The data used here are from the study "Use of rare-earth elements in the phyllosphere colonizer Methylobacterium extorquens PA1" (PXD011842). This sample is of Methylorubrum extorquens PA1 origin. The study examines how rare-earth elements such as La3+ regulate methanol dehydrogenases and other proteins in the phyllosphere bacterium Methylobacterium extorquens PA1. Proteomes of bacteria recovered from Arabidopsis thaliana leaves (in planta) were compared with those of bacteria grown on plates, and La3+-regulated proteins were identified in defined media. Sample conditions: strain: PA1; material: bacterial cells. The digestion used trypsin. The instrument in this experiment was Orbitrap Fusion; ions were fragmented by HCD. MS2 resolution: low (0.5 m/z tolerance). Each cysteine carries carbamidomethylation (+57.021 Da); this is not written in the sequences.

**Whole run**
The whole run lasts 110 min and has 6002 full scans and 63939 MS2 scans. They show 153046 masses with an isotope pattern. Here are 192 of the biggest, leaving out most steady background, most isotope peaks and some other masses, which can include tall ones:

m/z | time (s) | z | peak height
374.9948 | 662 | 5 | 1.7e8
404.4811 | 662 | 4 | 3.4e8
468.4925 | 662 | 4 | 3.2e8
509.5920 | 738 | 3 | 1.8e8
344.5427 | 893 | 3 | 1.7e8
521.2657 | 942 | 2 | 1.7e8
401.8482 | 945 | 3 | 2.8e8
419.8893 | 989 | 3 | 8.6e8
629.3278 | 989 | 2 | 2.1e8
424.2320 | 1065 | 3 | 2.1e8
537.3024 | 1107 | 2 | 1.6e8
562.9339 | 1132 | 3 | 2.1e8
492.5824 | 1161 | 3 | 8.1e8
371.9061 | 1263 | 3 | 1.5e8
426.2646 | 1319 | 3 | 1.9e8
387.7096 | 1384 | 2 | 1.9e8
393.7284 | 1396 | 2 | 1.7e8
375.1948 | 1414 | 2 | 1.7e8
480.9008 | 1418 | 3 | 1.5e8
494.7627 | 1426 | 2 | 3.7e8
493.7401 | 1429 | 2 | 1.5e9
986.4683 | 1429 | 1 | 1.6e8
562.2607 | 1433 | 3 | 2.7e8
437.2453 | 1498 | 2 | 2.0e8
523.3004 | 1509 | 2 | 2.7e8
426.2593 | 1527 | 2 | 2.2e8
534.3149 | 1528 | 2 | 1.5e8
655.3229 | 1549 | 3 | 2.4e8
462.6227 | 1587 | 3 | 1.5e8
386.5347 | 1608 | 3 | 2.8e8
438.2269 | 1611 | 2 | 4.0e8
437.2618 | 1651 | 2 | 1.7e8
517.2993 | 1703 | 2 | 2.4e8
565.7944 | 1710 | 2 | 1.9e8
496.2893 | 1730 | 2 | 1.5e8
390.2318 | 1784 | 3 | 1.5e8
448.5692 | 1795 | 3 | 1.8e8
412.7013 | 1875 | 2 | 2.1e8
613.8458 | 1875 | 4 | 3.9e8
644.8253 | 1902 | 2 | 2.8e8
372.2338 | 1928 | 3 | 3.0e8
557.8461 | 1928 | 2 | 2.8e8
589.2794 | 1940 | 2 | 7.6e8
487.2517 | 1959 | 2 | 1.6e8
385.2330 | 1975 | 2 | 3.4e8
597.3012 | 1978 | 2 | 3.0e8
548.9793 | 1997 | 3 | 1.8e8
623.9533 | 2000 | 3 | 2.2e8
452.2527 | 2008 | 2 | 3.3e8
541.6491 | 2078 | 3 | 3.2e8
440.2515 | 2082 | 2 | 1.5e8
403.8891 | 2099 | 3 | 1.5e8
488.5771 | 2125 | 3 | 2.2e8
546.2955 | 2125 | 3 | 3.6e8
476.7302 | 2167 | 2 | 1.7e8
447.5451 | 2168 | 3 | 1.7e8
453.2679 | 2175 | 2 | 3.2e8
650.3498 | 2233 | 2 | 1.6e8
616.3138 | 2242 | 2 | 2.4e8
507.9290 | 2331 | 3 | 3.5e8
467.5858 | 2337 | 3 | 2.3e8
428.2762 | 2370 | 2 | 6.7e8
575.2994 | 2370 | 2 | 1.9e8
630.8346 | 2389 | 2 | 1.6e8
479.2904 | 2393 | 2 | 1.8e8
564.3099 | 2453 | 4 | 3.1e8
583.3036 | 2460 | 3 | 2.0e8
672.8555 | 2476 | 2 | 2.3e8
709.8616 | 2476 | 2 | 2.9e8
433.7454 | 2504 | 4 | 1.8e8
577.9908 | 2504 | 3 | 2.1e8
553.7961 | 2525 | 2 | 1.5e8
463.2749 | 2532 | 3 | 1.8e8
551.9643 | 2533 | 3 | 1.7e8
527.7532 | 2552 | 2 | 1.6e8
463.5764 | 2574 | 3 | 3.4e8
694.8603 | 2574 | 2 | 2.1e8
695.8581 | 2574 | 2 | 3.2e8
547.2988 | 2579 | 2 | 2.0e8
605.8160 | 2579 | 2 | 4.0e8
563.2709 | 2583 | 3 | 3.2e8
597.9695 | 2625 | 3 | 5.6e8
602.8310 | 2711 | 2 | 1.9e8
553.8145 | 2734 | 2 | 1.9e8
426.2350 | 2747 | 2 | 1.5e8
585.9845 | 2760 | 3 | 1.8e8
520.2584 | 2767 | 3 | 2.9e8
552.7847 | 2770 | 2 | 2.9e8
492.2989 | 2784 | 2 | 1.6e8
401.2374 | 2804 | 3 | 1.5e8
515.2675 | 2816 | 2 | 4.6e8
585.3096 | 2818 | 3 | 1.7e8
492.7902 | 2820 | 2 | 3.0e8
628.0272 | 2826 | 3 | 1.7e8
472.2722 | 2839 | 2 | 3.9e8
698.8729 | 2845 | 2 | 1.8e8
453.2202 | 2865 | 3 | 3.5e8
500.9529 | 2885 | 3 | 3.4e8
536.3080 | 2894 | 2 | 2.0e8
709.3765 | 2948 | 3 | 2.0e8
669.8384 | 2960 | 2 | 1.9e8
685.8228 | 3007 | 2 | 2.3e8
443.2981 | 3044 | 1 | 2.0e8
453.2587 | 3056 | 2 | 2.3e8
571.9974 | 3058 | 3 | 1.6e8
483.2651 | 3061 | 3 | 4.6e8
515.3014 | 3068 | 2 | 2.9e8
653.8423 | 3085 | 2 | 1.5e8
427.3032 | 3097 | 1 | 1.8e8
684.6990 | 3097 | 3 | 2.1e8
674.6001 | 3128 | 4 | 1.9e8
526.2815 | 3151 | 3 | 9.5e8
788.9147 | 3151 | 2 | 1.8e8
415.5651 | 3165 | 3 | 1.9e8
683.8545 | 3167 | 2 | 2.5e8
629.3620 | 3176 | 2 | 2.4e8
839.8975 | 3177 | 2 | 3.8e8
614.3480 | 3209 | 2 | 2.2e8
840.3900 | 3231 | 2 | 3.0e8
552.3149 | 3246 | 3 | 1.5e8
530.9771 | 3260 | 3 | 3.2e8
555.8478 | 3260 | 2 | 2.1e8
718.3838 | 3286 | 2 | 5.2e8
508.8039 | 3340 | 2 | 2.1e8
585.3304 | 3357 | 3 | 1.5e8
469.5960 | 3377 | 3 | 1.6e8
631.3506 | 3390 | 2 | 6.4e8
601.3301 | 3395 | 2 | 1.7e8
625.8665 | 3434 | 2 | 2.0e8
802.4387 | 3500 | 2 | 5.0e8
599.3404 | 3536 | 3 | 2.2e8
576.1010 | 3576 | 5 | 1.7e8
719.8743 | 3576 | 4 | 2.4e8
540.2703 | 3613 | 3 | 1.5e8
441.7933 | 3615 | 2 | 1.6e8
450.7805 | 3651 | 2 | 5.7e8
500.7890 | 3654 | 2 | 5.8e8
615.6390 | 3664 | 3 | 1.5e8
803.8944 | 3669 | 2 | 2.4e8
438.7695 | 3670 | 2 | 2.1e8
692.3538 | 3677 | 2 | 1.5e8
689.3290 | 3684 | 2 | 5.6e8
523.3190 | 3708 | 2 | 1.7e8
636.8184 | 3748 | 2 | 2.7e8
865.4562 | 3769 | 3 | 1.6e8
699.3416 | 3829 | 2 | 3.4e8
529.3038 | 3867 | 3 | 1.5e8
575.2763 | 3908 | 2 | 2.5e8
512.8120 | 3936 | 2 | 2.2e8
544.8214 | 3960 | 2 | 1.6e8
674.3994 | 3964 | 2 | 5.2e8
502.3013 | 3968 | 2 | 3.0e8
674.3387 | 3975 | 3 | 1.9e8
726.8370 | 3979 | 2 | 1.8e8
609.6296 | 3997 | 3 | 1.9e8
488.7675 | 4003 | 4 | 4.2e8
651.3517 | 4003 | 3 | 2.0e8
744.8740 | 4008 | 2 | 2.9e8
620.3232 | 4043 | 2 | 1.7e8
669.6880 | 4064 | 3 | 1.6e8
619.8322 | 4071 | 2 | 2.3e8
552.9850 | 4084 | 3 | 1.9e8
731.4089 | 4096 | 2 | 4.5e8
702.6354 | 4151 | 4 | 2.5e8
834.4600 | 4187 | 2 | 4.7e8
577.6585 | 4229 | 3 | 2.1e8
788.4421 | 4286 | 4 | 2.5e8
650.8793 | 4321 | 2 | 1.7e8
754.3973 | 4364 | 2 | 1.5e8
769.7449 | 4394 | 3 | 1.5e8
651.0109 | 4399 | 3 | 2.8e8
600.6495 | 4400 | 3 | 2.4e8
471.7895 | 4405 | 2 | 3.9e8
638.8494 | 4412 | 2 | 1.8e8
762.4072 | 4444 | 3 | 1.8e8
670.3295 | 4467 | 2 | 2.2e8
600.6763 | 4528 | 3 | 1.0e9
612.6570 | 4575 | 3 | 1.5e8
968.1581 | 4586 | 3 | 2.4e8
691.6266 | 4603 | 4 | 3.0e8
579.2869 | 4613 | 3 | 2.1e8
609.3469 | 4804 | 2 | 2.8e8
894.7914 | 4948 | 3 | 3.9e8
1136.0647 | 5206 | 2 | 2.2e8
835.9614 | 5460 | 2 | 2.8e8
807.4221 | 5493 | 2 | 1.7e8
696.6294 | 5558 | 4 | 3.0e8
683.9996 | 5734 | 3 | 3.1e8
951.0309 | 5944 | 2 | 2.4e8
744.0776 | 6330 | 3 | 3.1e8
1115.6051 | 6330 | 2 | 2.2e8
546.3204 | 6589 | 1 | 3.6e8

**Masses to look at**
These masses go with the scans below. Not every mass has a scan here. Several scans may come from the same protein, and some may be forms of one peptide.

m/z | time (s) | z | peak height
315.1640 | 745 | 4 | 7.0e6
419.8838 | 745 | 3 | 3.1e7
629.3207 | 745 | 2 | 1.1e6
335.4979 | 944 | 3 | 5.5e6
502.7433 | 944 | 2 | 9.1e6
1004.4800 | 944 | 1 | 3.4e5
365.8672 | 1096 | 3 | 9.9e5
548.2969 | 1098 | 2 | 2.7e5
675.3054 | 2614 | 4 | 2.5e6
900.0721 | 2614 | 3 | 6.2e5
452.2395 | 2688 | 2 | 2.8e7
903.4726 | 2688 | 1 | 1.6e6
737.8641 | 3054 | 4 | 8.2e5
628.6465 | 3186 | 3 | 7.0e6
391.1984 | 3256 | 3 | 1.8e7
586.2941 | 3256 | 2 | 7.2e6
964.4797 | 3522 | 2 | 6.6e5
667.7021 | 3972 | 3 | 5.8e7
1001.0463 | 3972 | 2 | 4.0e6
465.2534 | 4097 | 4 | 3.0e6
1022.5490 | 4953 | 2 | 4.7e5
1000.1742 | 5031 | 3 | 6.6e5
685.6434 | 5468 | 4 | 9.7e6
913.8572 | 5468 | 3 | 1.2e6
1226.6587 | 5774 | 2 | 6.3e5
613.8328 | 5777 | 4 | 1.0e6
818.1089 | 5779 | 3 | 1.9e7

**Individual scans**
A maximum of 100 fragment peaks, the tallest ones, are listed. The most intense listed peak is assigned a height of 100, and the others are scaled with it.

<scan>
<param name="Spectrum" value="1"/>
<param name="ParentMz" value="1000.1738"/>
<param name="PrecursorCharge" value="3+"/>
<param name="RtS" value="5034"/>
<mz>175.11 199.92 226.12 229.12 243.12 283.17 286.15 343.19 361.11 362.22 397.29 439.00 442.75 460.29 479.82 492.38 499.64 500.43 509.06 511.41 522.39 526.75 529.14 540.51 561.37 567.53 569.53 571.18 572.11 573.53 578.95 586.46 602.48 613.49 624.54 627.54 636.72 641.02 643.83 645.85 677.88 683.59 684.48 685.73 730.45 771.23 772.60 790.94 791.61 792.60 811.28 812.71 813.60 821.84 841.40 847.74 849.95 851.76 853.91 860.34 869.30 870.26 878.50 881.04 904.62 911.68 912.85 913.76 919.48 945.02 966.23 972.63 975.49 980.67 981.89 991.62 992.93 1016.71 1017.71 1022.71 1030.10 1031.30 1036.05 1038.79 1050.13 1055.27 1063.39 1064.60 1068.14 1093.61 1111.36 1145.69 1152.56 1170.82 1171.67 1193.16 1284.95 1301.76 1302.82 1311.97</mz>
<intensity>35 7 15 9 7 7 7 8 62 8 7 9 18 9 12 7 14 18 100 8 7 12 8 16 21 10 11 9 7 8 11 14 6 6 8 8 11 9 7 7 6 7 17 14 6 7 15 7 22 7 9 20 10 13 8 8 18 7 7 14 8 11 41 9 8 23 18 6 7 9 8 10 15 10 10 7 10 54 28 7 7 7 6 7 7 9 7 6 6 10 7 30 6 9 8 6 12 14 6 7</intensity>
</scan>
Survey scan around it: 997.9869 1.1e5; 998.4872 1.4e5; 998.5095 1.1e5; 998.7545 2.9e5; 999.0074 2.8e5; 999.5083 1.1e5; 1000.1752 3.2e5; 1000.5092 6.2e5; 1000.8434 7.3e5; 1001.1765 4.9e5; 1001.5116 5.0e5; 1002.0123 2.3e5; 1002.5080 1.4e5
Shortlist:
- SLRVLDGAVCVLDGNQGVEPQTETVWR, secure
Peak assignments: y1 (175.11) | b6^2 or y2-18 (343.19) | y2 (361.11) | y2 iso1 (362.22) | y3 (460.29) | y8^2 (509.06) | y4 (561.37) | b5 (569.53) | y9^2 (573.53) | b6 (684.48) | y13^2 (772.60) | y6 (791.61) | y6 iso1 (792.60) | b8 (812.71) | b8 iso1 (813.60) | b17-18^2 (869.30) | b9 (911.68) | y7 (919.48) | y8 (1016.71) | y8 iso1 (1017.71) | y9 (1145.69) | b11 (1170.82) | b11 iso1 (1171.67) | y11 (1301.76) | y11 iso1 (1302.82)

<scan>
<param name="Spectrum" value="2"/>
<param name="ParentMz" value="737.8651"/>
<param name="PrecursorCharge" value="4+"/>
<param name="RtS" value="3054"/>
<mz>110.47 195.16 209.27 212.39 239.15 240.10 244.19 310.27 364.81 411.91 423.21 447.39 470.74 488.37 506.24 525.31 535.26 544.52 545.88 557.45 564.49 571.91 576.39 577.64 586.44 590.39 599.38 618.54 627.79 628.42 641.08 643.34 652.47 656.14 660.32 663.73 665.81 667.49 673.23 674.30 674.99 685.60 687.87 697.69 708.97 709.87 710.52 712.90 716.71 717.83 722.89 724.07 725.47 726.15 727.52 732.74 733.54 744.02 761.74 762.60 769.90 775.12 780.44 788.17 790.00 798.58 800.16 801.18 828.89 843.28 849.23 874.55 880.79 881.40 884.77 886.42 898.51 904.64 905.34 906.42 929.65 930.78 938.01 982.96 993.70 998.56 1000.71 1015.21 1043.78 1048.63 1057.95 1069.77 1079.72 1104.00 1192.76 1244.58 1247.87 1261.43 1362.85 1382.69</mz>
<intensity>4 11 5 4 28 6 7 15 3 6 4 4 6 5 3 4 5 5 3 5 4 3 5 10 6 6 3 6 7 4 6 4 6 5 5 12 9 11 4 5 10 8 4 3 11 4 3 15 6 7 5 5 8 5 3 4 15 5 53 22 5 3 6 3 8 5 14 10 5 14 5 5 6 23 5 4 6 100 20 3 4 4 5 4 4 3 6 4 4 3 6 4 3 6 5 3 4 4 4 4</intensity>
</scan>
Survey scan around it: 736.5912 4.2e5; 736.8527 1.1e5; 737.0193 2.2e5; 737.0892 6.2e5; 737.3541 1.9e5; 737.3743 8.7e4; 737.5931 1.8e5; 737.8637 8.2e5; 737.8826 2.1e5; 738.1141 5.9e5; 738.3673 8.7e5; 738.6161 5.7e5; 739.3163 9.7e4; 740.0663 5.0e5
Shortlist:
- THAIEDYRNFGIMAHIDAGKTTTTER, favoured
Peak assignments: b2 (239.15) | b3 (310.27) | b4 (423.21) | y4-18 (488.37) | y4 (506.24) | y12^2 (665.81) | b6 (667.49) | parent-18^4 (733.54) | y20^3 (761.74) | b13^2 (775.12) | y21^3 (800.16) | y10 (1079.72) | y11 (1192.76)

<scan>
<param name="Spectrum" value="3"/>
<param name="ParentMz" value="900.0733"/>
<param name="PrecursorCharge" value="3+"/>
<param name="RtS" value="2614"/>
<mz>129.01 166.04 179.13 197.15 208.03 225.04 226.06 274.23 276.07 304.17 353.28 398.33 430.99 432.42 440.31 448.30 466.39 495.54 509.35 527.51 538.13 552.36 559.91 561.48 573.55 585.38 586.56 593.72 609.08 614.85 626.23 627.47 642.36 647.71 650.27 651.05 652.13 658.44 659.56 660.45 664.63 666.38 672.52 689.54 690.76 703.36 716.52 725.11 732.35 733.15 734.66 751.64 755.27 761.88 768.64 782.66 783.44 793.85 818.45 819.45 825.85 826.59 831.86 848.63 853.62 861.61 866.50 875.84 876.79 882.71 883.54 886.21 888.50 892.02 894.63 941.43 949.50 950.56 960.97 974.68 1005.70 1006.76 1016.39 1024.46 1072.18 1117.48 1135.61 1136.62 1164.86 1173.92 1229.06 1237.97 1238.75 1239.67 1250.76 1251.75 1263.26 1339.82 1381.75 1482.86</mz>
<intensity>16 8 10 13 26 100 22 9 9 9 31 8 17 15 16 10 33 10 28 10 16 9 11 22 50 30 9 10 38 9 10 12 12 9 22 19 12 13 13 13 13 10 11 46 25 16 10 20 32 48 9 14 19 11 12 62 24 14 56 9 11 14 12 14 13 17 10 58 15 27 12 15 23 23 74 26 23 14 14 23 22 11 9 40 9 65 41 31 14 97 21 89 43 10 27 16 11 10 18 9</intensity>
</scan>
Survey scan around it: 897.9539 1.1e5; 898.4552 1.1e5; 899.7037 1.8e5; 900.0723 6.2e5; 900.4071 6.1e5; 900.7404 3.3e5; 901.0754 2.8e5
Shortlist:
- SHKIGEVHEGAATMDWMEQEQER, secure
Peak assignments: a2 (197.15) | y2 (304.17) | b3 (353.28) | y3 (432.42) | b4 (466.39) | b9^2 (509.35) | b10^2 (538.13) | y4 (561.48) | b11^2 (573.55) | b12^2 (609.08) | y5 (689.54) | b14^2 (725.11) | b7 (751.64) | b15^2 (782.66) | y6 (818.45) | y6 iso1 (819.45) | b16-18^2 (866.50) | b16^2 (875.84) | b8 (888.50) | y7 (949.50) | y7 iso1 (950.56) | y16^2 (974.68) | b18^2 (1005.70) | y8 (1135.61) | y8 iso1 (1136.62) | y20^2 (1173.92) | y21^2 (1237.97) | y10 (1381.75)

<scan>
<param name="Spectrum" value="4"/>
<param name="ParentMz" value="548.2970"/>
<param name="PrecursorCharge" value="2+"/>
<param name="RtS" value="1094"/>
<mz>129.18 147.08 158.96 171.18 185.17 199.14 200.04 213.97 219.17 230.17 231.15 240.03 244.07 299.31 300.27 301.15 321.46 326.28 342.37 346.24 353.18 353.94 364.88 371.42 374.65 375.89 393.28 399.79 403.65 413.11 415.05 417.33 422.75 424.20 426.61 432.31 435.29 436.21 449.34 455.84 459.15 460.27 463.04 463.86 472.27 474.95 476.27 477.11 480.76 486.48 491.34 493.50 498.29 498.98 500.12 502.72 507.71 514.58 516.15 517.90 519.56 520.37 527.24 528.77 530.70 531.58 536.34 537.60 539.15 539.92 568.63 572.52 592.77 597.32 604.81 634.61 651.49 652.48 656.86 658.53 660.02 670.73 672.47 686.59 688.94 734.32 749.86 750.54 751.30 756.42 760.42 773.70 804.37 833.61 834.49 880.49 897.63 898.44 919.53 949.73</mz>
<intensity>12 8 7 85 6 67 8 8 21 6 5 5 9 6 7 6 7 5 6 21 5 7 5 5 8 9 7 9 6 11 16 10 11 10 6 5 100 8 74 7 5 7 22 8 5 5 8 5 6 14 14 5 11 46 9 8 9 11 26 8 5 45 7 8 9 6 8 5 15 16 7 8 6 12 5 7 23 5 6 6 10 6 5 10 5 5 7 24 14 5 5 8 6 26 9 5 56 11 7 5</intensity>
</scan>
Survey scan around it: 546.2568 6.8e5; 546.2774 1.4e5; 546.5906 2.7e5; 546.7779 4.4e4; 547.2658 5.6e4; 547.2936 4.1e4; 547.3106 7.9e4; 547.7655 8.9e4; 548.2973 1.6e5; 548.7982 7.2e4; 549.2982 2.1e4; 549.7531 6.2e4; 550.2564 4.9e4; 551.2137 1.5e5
Shortlist:
- VVFVNKM[Oxidation]DK, secure
Peak assignments: y1-18 (129.18) | a2 (171.18) | b2 (199.14) | b3 (346.24) | y6^2 (375.89) | y7^2 (449.34) | y8^2 (498.98) | y4-17 (520.37) | y5 (651.49) | y5 iso1 (652.48) | y6 (750.54) | y7 (897.63) | y7 iso1 (898.44) | b8 (949.73)

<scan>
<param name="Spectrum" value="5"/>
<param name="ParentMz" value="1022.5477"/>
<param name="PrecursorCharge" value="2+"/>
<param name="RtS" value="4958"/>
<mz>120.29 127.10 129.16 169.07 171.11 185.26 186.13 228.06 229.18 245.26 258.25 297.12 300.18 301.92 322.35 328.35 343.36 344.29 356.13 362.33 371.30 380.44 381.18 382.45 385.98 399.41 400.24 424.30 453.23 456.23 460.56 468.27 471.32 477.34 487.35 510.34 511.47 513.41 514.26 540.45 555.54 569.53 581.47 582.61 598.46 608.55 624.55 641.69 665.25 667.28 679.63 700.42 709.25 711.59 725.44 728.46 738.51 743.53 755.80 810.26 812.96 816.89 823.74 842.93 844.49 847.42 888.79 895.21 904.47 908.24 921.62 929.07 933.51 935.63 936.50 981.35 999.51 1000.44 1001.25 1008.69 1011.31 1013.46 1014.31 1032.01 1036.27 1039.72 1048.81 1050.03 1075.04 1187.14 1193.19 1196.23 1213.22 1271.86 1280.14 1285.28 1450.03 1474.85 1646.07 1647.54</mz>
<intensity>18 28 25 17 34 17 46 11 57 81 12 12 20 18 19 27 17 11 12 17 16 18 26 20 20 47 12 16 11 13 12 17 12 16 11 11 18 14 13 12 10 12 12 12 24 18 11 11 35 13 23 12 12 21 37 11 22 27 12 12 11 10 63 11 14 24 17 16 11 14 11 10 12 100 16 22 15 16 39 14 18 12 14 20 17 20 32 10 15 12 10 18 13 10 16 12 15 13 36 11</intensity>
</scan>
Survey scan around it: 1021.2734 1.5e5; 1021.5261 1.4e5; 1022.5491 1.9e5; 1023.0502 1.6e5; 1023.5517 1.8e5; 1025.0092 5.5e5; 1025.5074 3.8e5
Shortlist: no reliable match

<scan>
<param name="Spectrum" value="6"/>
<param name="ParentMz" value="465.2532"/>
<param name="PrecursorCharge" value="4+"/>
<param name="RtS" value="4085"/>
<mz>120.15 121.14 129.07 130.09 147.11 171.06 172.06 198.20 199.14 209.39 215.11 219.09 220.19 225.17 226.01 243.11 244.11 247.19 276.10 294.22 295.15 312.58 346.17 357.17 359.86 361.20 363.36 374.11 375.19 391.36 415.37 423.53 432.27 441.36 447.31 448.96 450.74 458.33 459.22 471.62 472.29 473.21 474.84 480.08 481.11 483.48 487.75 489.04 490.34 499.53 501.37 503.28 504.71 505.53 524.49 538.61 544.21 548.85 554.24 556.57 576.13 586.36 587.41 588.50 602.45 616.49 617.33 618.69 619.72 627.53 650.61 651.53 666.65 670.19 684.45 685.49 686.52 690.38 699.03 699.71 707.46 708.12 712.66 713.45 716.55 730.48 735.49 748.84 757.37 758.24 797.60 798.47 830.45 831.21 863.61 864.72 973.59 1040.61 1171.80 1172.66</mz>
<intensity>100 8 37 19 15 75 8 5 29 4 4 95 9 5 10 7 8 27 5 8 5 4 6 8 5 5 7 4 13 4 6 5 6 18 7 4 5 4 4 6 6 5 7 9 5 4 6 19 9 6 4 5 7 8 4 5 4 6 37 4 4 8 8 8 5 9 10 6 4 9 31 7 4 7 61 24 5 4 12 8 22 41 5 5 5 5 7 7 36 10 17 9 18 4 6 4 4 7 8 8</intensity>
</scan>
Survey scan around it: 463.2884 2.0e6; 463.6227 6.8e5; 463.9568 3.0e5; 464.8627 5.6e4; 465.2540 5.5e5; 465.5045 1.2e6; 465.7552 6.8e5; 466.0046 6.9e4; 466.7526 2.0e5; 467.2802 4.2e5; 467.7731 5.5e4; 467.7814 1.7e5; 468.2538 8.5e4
Compared with scan 4, the neutral mass is about 762.40 Da heavier. Recurring here: scan 4's b2 and b3. Shifted by that mass, divided by the ion's charge: scan 4's y6^2 to 757.37 (y13^2 here), y7^2 to 830.45 (y14^2 here).
Shortlist:
- VVFVNKMDKIGADFFK, secure
Peak assignments: Imm-F (120.15) | y1-18 (129.07) | y1 (147.11) | a2 (171.06) | b2 (199.14) | y2 (294.22) | b3 (346.17) | y3 (441.36) | y14^3 (554.24) | y10^2 (586.36) | y15^3 (587.41) | b11^2 (616.49) | y5 (627.53) | y11^2 (650.61) | y6 (684.45) | y6 iso1 (685.49) | y12^2 (707.46) | y13^2 (757.37) | y7 (797.60) | y7 iso1 (798.47) | y14^2 (830.45) | y9 (1040.61) | y10 (1171.80)

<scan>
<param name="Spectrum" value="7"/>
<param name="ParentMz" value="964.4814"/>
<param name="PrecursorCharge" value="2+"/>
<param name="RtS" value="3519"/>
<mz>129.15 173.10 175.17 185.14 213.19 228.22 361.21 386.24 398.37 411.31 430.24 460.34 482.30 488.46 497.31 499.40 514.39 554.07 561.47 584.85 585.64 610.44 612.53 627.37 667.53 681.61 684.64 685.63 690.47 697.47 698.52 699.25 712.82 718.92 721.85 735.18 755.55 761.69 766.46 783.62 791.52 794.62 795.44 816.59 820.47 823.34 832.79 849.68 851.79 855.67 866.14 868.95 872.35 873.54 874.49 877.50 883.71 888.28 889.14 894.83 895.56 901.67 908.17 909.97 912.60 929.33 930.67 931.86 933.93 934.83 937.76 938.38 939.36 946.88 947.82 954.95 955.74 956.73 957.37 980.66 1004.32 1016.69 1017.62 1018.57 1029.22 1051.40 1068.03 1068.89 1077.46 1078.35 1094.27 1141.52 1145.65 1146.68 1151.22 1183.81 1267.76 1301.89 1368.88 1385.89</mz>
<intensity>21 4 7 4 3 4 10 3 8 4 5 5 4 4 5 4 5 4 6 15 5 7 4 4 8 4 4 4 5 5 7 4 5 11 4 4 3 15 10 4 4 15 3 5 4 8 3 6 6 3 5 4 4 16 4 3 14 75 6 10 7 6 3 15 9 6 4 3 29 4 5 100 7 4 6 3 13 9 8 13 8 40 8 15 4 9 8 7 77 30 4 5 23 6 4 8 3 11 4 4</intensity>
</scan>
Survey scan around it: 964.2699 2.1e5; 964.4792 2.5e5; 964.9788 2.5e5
Against scan 1, the neutral mass is about 1070.55 Da lighter. Recurring here: scan 1's y1, y2, y3, y4, y6, y8, y9 and y11.
Shortlist:
- VLDGNQGVEPQTETVWR, secure
Peak assignments: y1 (175.17) | y2 (361.21) | y3 (460.34) | b5-17 (482.30) | b5 (499.40) | y4 (561.47) | b6-17 (610.44) | b6 (627.37) | b7-17 (667.53) | y5 (690.47) | a8 (755.55) | b8-17 (766.46) | b8 (783.62) | y6 (791.52) | b9-17 (895.56) | y7-18 (901.67) | b9 (912.60) | parent-18^2 (955.74) | y8 (1016.69) | y8 iso1 (1017.62) | y9 (1145.65) | y9 iso1 (1146.68) | y11 (1301.89)

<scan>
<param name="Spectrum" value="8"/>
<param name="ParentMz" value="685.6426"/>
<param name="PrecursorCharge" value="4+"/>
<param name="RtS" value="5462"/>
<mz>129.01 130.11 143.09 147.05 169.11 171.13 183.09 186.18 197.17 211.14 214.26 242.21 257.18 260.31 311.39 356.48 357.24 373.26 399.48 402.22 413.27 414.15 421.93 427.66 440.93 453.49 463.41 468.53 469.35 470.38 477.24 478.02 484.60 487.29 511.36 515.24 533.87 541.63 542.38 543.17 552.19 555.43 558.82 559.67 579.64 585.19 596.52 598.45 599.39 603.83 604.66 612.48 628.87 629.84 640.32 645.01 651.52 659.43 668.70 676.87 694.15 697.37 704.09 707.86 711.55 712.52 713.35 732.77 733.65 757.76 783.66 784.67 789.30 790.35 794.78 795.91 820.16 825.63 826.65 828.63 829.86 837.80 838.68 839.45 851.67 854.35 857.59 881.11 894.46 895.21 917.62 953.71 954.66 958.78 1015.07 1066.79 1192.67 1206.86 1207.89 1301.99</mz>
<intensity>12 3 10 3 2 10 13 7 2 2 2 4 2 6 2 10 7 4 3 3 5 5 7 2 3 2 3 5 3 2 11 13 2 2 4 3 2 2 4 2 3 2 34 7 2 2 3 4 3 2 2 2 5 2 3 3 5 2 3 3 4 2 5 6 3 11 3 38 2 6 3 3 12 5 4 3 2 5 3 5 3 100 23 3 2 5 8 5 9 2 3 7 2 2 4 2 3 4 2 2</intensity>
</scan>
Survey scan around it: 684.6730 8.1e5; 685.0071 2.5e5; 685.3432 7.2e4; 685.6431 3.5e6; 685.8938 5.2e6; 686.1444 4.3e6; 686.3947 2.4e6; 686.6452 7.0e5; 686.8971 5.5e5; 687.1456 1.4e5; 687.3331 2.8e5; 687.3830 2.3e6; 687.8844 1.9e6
Shortlist:
- VAGKPVCLQLPIGAESSFKGVIDLIK, secure
Peak assignments: a2 (143.09) | b2 (171.13) | y2 (260.31) | b4 or y3-17 (356.48) | b5 (453.49) | b9^2 (477.24) | y16^3 (558.82) | y13^2 (704.09) | b7 (712.52) | b7 iso1 (713.35) | y14^2 (732.77) | y15^2 (789.30) | b8 (825.63) | y16^2 (837.80) | y24^3 (857.59) | y17^2 (894.46) | b9 (953.71) | b9 iso1 (954.66) | b10 (1066.79) | y11 (1206.86) | y11 iso1 (1207.89)

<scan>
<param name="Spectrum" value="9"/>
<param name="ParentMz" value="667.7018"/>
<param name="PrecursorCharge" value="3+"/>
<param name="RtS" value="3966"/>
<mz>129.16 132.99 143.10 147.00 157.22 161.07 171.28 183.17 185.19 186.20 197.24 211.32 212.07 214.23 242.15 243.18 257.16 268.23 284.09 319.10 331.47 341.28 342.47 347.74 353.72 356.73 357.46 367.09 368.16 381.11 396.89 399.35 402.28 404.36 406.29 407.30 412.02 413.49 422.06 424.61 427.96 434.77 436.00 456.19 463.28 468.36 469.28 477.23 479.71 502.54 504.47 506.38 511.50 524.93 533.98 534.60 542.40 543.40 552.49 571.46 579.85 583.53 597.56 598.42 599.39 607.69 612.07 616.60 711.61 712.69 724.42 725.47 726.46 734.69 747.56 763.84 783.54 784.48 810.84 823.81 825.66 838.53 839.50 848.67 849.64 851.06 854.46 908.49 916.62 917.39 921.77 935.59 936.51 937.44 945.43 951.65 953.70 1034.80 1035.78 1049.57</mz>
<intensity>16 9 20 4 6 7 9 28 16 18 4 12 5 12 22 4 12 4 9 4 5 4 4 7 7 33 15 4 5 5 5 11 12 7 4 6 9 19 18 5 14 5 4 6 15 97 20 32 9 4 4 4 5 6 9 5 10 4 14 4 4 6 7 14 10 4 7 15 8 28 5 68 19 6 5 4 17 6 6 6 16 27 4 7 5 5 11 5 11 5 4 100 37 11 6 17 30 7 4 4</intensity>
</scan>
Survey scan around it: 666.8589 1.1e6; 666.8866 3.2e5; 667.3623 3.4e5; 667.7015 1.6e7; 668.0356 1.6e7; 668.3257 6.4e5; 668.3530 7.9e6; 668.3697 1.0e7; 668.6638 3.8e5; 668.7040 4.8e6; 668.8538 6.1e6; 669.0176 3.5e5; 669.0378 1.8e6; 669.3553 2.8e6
Relative to scan 8, the neutral mass is about 738.46 Da lighter. Shared peaks include scan 8's b2, b8, b9 and b9^2. Moved by the same mass: scan 8's y11 to 468.36 (y4 here).
Shortlist:
- VAGKPVCLQLPIGAESSFK, secure
Peak assignments: y1-18 (129.16) | b2 (171.28) | b7^2 (356.73) | b8^2 (413.49) | y4 (468.36) | y4 iso1 (469.28) | b9^2 (477.23) | b10^2 (533.98) | b6 (552.49) | y5 (597.56) | y7 (725.47) | y7 iso1 (726.46) | b8 (825.66) | y8 (838.53) | y8 iso1 (839.50) | b17^2 (854.46) | y9 (935.59) | y9 iso1 (936.51) | y18^2 (951.65) | b9 (953.70)

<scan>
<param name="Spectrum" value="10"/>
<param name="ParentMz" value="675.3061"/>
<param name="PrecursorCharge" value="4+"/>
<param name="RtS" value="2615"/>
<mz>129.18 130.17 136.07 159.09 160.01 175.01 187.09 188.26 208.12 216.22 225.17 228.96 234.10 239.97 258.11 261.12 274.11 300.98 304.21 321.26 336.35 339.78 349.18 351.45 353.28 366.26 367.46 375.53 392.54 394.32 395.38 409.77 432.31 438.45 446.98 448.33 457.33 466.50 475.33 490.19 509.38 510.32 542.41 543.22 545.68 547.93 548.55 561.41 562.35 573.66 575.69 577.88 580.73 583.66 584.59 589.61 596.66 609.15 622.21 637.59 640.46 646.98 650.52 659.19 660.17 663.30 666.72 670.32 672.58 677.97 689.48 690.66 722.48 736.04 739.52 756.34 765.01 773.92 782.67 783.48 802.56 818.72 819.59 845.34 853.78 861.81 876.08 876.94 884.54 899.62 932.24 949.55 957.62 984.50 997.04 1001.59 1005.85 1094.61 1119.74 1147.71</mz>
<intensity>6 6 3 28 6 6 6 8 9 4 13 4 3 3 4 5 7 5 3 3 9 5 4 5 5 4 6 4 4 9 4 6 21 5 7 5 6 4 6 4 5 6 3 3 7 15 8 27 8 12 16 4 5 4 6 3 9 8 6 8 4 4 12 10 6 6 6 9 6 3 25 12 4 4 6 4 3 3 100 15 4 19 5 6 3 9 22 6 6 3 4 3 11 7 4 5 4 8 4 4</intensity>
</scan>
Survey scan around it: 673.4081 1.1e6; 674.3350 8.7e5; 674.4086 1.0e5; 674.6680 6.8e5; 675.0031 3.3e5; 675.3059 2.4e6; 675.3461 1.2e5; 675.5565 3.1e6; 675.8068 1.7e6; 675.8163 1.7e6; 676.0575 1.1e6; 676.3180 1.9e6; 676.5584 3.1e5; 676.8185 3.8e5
The same neutral mass as scan 3, in a different charge state and at about the same time. The peaks in common include scan 3's b3, b11^2, b15^2, y2, y3, y4, y5 and y7.
Shortlist:
- SHKIGEVHEGAATMDWMEQEQER, secure
Peak assignments: Imm-W (159.09) | b2 (225.17) | y2 (304.21) | b3-17 or y5-18^2 (336.35) | b3 (353.28) | y3 (432.31) | y4 (561.41) | y4 iso1 (562.35) | b11^2 (573.66) | y5 (689.48) | y5 iso1 (690.66) | b15^2 (782.67) | y7 (949.55)

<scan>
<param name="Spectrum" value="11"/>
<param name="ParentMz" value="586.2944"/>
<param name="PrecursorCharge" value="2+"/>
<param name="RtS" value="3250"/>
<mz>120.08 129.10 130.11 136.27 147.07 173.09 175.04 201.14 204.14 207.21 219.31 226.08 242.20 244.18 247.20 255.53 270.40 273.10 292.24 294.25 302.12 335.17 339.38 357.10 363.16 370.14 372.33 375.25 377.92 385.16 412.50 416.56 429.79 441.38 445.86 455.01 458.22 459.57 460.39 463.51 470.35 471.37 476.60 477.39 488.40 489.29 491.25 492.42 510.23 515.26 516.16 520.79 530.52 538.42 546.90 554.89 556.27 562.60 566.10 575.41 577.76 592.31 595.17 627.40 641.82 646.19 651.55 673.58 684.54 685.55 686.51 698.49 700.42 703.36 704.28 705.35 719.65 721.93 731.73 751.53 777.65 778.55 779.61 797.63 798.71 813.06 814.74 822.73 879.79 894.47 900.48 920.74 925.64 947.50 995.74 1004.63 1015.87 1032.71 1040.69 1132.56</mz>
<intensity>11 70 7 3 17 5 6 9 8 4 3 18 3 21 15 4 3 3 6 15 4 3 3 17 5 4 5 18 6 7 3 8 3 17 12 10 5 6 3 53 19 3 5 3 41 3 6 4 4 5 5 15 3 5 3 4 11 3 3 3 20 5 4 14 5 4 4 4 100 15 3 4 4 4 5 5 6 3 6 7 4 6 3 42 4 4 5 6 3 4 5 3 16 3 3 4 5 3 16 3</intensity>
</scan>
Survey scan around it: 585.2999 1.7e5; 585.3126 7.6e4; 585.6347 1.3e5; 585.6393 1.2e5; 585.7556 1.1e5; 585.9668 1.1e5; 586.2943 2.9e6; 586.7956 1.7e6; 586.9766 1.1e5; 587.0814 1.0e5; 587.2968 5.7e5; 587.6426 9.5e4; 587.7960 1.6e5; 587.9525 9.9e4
Relative to scan 6, the neutral mass is about 686.41 Da lighter. The peaks in common include that scan's y2, y3, y5, y6, y7 and y9.
Shortlist:
- MDKIGADFFK, secure
Peak assignments: Imm-F (120.08) | y1-18 (129.10) | b2 (247.20) | y2 (294.25) | b3 (375.25) | y3 (441.38) | y8^2 (463.51) | b4-18 (470.35) | b4 (488.40) | b4 iso1 (489.29) | y9^2 (520.79) | y4-18 (538.42) | y4 (556.27) | y5 (627.40) | y6 (684.54) | y6 iso1 (685.55) | y7 (797.63) | y7 iso1 (798.71) | y8 (925.64) | y9 (1040.69)

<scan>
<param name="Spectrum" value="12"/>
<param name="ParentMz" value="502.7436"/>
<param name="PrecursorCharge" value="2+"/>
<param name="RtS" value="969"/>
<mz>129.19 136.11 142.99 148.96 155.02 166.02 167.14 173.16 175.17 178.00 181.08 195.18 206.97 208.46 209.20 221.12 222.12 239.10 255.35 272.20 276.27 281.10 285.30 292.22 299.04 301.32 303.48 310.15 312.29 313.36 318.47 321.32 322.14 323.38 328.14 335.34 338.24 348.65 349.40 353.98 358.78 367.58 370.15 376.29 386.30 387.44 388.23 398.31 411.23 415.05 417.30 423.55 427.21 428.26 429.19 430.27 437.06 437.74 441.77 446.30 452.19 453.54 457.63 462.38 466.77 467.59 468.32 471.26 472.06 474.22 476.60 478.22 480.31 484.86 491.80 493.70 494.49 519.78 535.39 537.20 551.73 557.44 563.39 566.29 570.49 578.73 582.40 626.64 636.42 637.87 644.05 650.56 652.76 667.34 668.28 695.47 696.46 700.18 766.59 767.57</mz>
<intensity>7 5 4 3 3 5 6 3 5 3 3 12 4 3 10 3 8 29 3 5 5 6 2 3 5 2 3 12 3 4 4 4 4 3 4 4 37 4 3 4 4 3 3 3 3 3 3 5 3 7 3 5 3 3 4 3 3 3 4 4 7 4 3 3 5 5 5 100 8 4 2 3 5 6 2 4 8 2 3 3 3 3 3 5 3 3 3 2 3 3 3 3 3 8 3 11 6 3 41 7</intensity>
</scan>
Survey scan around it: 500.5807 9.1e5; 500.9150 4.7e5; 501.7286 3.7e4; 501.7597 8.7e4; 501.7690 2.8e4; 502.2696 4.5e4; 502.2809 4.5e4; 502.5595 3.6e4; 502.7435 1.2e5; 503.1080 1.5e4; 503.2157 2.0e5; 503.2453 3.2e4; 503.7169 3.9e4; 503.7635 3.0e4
Shortlist:
- THAIEDYR, secure
Peak assignments: Imm-Y (136.11) | y1 (175.17) | b2-18 (221.12) | b2-17 (222.12) | b2 (239.10) | b3 (310.15) | y2 (338.24) | b6 (667.34) | b6 iso1 (668.28) | y5 (695.47) | y5 iso1 (696.46) | y6 (766.59) | y6 iso1 (767.57)

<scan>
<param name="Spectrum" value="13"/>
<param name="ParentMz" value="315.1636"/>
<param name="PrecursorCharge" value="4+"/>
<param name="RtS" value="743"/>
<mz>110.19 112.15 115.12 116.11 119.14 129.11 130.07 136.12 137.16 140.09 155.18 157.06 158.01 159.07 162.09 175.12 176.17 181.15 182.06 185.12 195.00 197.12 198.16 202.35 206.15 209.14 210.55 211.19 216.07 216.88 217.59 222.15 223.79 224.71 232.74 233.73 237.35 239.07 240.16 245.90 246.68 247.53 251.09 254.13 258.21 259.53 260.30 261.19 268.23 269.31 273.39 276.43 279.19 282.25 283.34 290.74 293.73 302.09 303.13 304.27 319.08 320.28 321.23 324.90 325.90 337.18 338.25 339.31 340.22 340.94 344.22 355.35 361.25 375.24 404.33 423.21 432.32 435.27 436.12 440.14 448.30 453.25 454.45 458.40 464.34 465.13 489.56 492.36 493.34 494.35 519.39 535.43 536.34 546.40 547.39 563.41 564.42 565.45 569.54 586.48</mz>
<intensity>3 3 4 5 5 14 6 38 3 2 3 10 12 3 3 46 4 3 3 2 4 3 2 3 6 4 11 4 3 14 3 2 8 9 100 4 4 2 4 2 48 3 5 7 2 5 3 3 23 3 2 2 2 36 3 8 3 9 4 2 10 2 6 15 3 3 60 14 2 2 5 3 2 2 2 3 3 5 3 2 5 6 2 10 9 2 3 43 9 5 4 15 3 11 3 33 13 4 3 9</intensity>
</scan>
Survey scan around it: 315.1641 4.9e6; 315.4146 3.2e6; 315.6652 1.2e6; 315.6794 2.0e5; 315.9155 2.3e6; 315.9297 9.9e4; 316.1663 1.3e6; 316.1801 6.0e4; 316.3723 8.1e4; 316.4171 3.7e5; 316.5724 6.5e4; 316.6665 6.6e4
Relative to scan 12, the neutral mass is about 253.15 Da heavier. Shared peaks include that scan's y1 and y2. Moved by the same mass: scan 12's b2 to 492.36 (b4 here), b3 to 563.41 (b5 here).
Shortlist:
- PRTHAIEDYR, secure
Peak assignments: Imm-H (110.19) | Imm-Y (136.12) | y1 (175.12) | b4^2 (246.68) | b2 (254.13) | b5^2 (282.25) | y2 (338.25) | b3 (355.35) | y3 (453.25) | y3 iso1 (454.45) | a4 (464.34) | b4 (492.36) | b4 iso1 (493.34) | b5 (563.41) | b5 iso1 (564.42)

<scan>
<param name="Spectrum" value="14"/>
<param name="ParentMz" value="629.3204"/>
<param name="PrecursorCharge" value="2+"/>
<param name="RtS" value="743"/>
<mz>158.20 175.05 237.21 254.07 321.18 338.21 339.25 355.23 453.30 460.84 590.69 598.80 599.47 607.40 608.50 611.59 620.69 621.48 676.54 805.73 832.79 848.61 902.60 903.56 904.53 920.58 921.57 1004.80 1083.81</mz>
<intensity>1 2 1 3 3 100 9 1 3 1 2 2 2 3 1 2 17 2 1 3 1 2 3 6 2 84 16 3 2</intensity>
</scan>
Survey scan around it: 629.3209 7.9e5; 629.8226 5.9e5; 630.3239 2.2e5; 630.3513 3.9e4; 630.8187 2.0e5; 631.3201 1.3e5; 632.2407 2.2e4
The same neutral mass as scan 13, in a different charge state and at about the same time. The peaks in common include that scan's b2, y1, y2 and y3.
Shortlist:
- PRTHAIEDYR, secure
Peak assignments: y1 (175.05) | b2 (254.07) | y2-17 (321.18) | y2 (338.21) | y3 (453.30) | parent-18^2 (620.69) | b6 (676.54) | b7 (805.73) | b8-18 (902.60) | b8 (920.58) | b8 iso1 (921.57) | y8 (1004.80)

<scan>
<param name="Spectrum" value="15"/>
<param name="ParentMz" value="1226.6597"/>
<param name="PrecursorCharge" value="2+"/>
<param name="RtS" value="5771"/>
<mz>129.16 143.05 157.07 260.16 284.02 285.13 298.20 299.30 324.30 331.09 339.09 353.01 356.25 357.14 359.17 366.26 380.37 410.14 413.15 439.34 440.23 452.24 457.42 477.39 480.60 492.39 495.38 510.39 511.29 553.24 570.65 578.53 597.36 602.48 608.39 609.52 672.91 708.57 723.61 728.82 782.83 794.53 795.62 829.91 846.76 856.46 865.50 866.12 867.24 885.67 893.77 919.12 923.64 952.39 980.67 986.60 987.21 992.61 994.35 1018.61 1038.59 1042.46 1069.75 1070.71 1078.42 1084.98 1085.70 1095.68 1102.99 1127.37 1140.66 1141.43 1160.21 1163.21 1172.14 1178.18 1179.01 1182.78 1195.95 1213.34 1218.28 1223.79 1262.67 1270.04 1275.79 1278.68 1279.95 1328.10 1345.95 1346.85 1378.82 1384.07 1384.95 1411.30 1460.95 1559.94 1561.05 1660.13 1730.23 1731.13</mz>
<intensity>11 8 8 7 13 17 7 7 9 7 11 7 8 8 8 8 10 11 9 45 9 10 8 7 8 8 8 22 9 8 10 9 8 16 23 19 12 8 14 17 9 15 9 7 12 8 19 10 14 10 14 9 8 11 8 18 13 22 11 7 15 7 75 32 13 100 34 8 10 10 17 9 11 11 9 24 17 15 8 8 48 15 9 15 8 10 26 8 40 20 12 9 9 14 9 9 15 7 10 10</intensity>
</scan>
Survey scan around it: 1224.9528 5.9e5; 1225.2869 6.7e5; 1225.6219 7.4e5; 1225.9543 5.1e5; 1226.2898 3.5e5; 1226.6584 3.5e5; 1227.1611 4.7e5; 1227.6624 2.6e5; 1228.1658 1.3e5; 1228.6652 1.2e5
Shortlist:
- GVQPLLDAVVDYLPSPADRGEIK, secure
Peak assignments: a2 or y1-18 (129.16) | b2 (157.07) | y2 (260.16) | b3 (285.13) | b5-18 (477.39) | b5 (495.38) | y5 (602.48) | b6 (608.39) | b7 (723.61) | b8 (794.53) | b8 iso1 (795.62) | y15^2 (829.91) | a9 or y16^2 (865.50) | y8 (885.67) | b9 (893.77) | b10 (992.61) | y10 (1069.75) | y10 iso1 (1070.71) | y20^2 (1084.98) | y11 (1182.78) | y12 (1345.95) | y12 iso1 (1346.85) | y13 (1460.95) | y14 (1559.94) | y16 (1730.23) | y16 iso1 (1731.13)

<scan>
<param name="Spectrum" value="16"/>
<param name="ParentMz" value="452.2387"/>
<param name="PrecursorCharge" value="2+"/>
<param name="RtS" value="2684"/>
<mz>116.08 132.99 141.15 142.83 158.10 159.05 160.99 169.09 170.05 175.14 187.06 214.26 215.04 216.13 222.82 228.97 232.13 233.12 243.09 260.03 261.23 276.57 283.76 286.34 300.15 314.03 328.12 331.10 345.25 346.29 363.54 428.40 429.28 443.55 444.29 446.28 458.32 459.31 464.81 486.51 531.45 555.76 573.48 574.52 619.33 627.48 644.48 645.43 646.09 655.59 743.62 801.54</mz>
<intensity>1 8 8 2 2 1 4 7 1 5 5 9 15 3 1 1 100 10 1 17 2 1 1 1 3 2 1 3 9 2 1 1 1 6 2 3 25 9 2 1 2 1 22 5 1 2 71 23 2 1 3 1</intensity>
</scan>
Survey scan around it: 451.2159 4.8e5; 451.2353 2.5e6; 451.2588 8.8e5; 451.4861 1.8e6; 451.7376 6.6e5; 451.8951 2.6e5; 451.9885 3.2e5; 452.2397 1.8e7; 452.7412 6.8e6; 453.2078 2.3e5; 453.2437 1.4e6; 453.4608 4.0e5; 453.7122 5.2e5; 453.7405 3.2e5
Shortlist:
- CVADIIGR, secure
Peak assignments: a1 (132.99) | y1 (175.14) | y2-18 (214.26) | y2-17 (215.04) | y2 or a2 (232.13) | b2 (260.03) | b3 (331.10) | y3 (345.25) | b4 (446.28) | y4 (458.32) | y4 iso1 (459.31) | y5 (573.48) | y5 iso1 (574.52) | y6 (644.48) | y6 iso1 (645.43) | y7 (743.62)

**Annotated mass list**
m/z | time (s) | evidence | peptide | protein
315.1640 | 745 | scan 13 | PRTHAIEDYR | fusA
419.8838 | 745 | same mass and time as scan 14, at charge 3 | PRTHAIEDYR | fusA
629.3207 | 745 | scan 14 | PRTHAIEDYR | fusA
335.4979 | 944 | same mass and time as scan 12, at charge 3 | THAIEDYR | fusA
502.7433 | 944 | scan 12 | THAIEDYR | fusA
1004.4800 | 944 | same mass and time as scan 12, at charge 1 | THAIEDYR | fusA
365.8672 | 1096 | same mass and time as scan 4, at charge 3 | VVFVNKM[Oxidation]DK | fusA
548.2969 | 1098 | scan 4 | VVFVNKM[Oxidation]DK | fusA
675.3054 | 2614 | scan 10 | SHKIGEVHEGAATMDWMEQEQER | fusA
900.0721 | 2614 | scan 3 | SHKIGEVHEGAATMDWMEQEQER | fusA
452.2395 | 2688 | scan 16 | CVADIIGR | fusA
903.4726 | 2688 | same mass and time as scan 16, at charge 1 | CVADIIGR | fusA
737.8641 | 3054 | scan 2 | THAIEDYRNFGIMAHIDAGKTTTTER (uncertain) | fusA, if the peptide is right
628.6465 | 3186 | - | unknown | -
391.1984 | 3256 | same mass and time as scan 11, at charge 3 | MDKIGADFFK | fusA
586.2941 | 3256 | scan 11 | MDKIGADFFK | fusA
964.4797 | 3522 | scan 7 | VLDGNQGVEPQTETVWR | fusA
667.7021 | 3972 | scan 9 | VAGKPVCLQLPIGAESSFK | fusA
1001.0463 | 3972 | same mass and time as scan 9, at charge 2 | VAGKPVCLQLPIGAESSFK | fusA
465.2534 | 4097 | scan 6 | VVFVNKMDKIGADFFK | fusA
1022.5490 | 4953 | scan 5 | unknown | -
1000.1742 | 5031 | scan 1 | SLRVLDGAVCVLDGNQGVEPQTETVWR | fusA
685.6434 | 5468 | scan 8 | VAGKPVCLQLPIGAESSFKGVIDLIK | fusA
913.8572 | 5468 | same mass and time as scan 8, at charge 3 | VAGKPVCLQLPIGAESSFKGVIDLIK | fusA
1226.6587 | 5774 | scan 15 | GVQPLLDAVVDYLPSPADRGEIK | fusA
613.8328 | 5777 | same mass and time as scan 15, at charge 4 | GVQPLLDAVVDYLPSPADRGEIK | fusA
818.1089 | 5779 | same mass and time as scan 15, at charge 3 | GVQPLLDAVVDYLPSPADRGEIK | fusA

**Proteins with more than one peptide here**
- Scans 1, 3, 4, 6, 7, 8, 9, 10, 11, 12, 13, 14, 15 and 16: 12 peptides of Elongation factor G (fusA, A9W4P8, Methylorubrum extorquens). These scans cover residues 2-11, 37-59, 95-121, 131-180 and 267-289 of its 691 residues. Scan 2 may belong here too.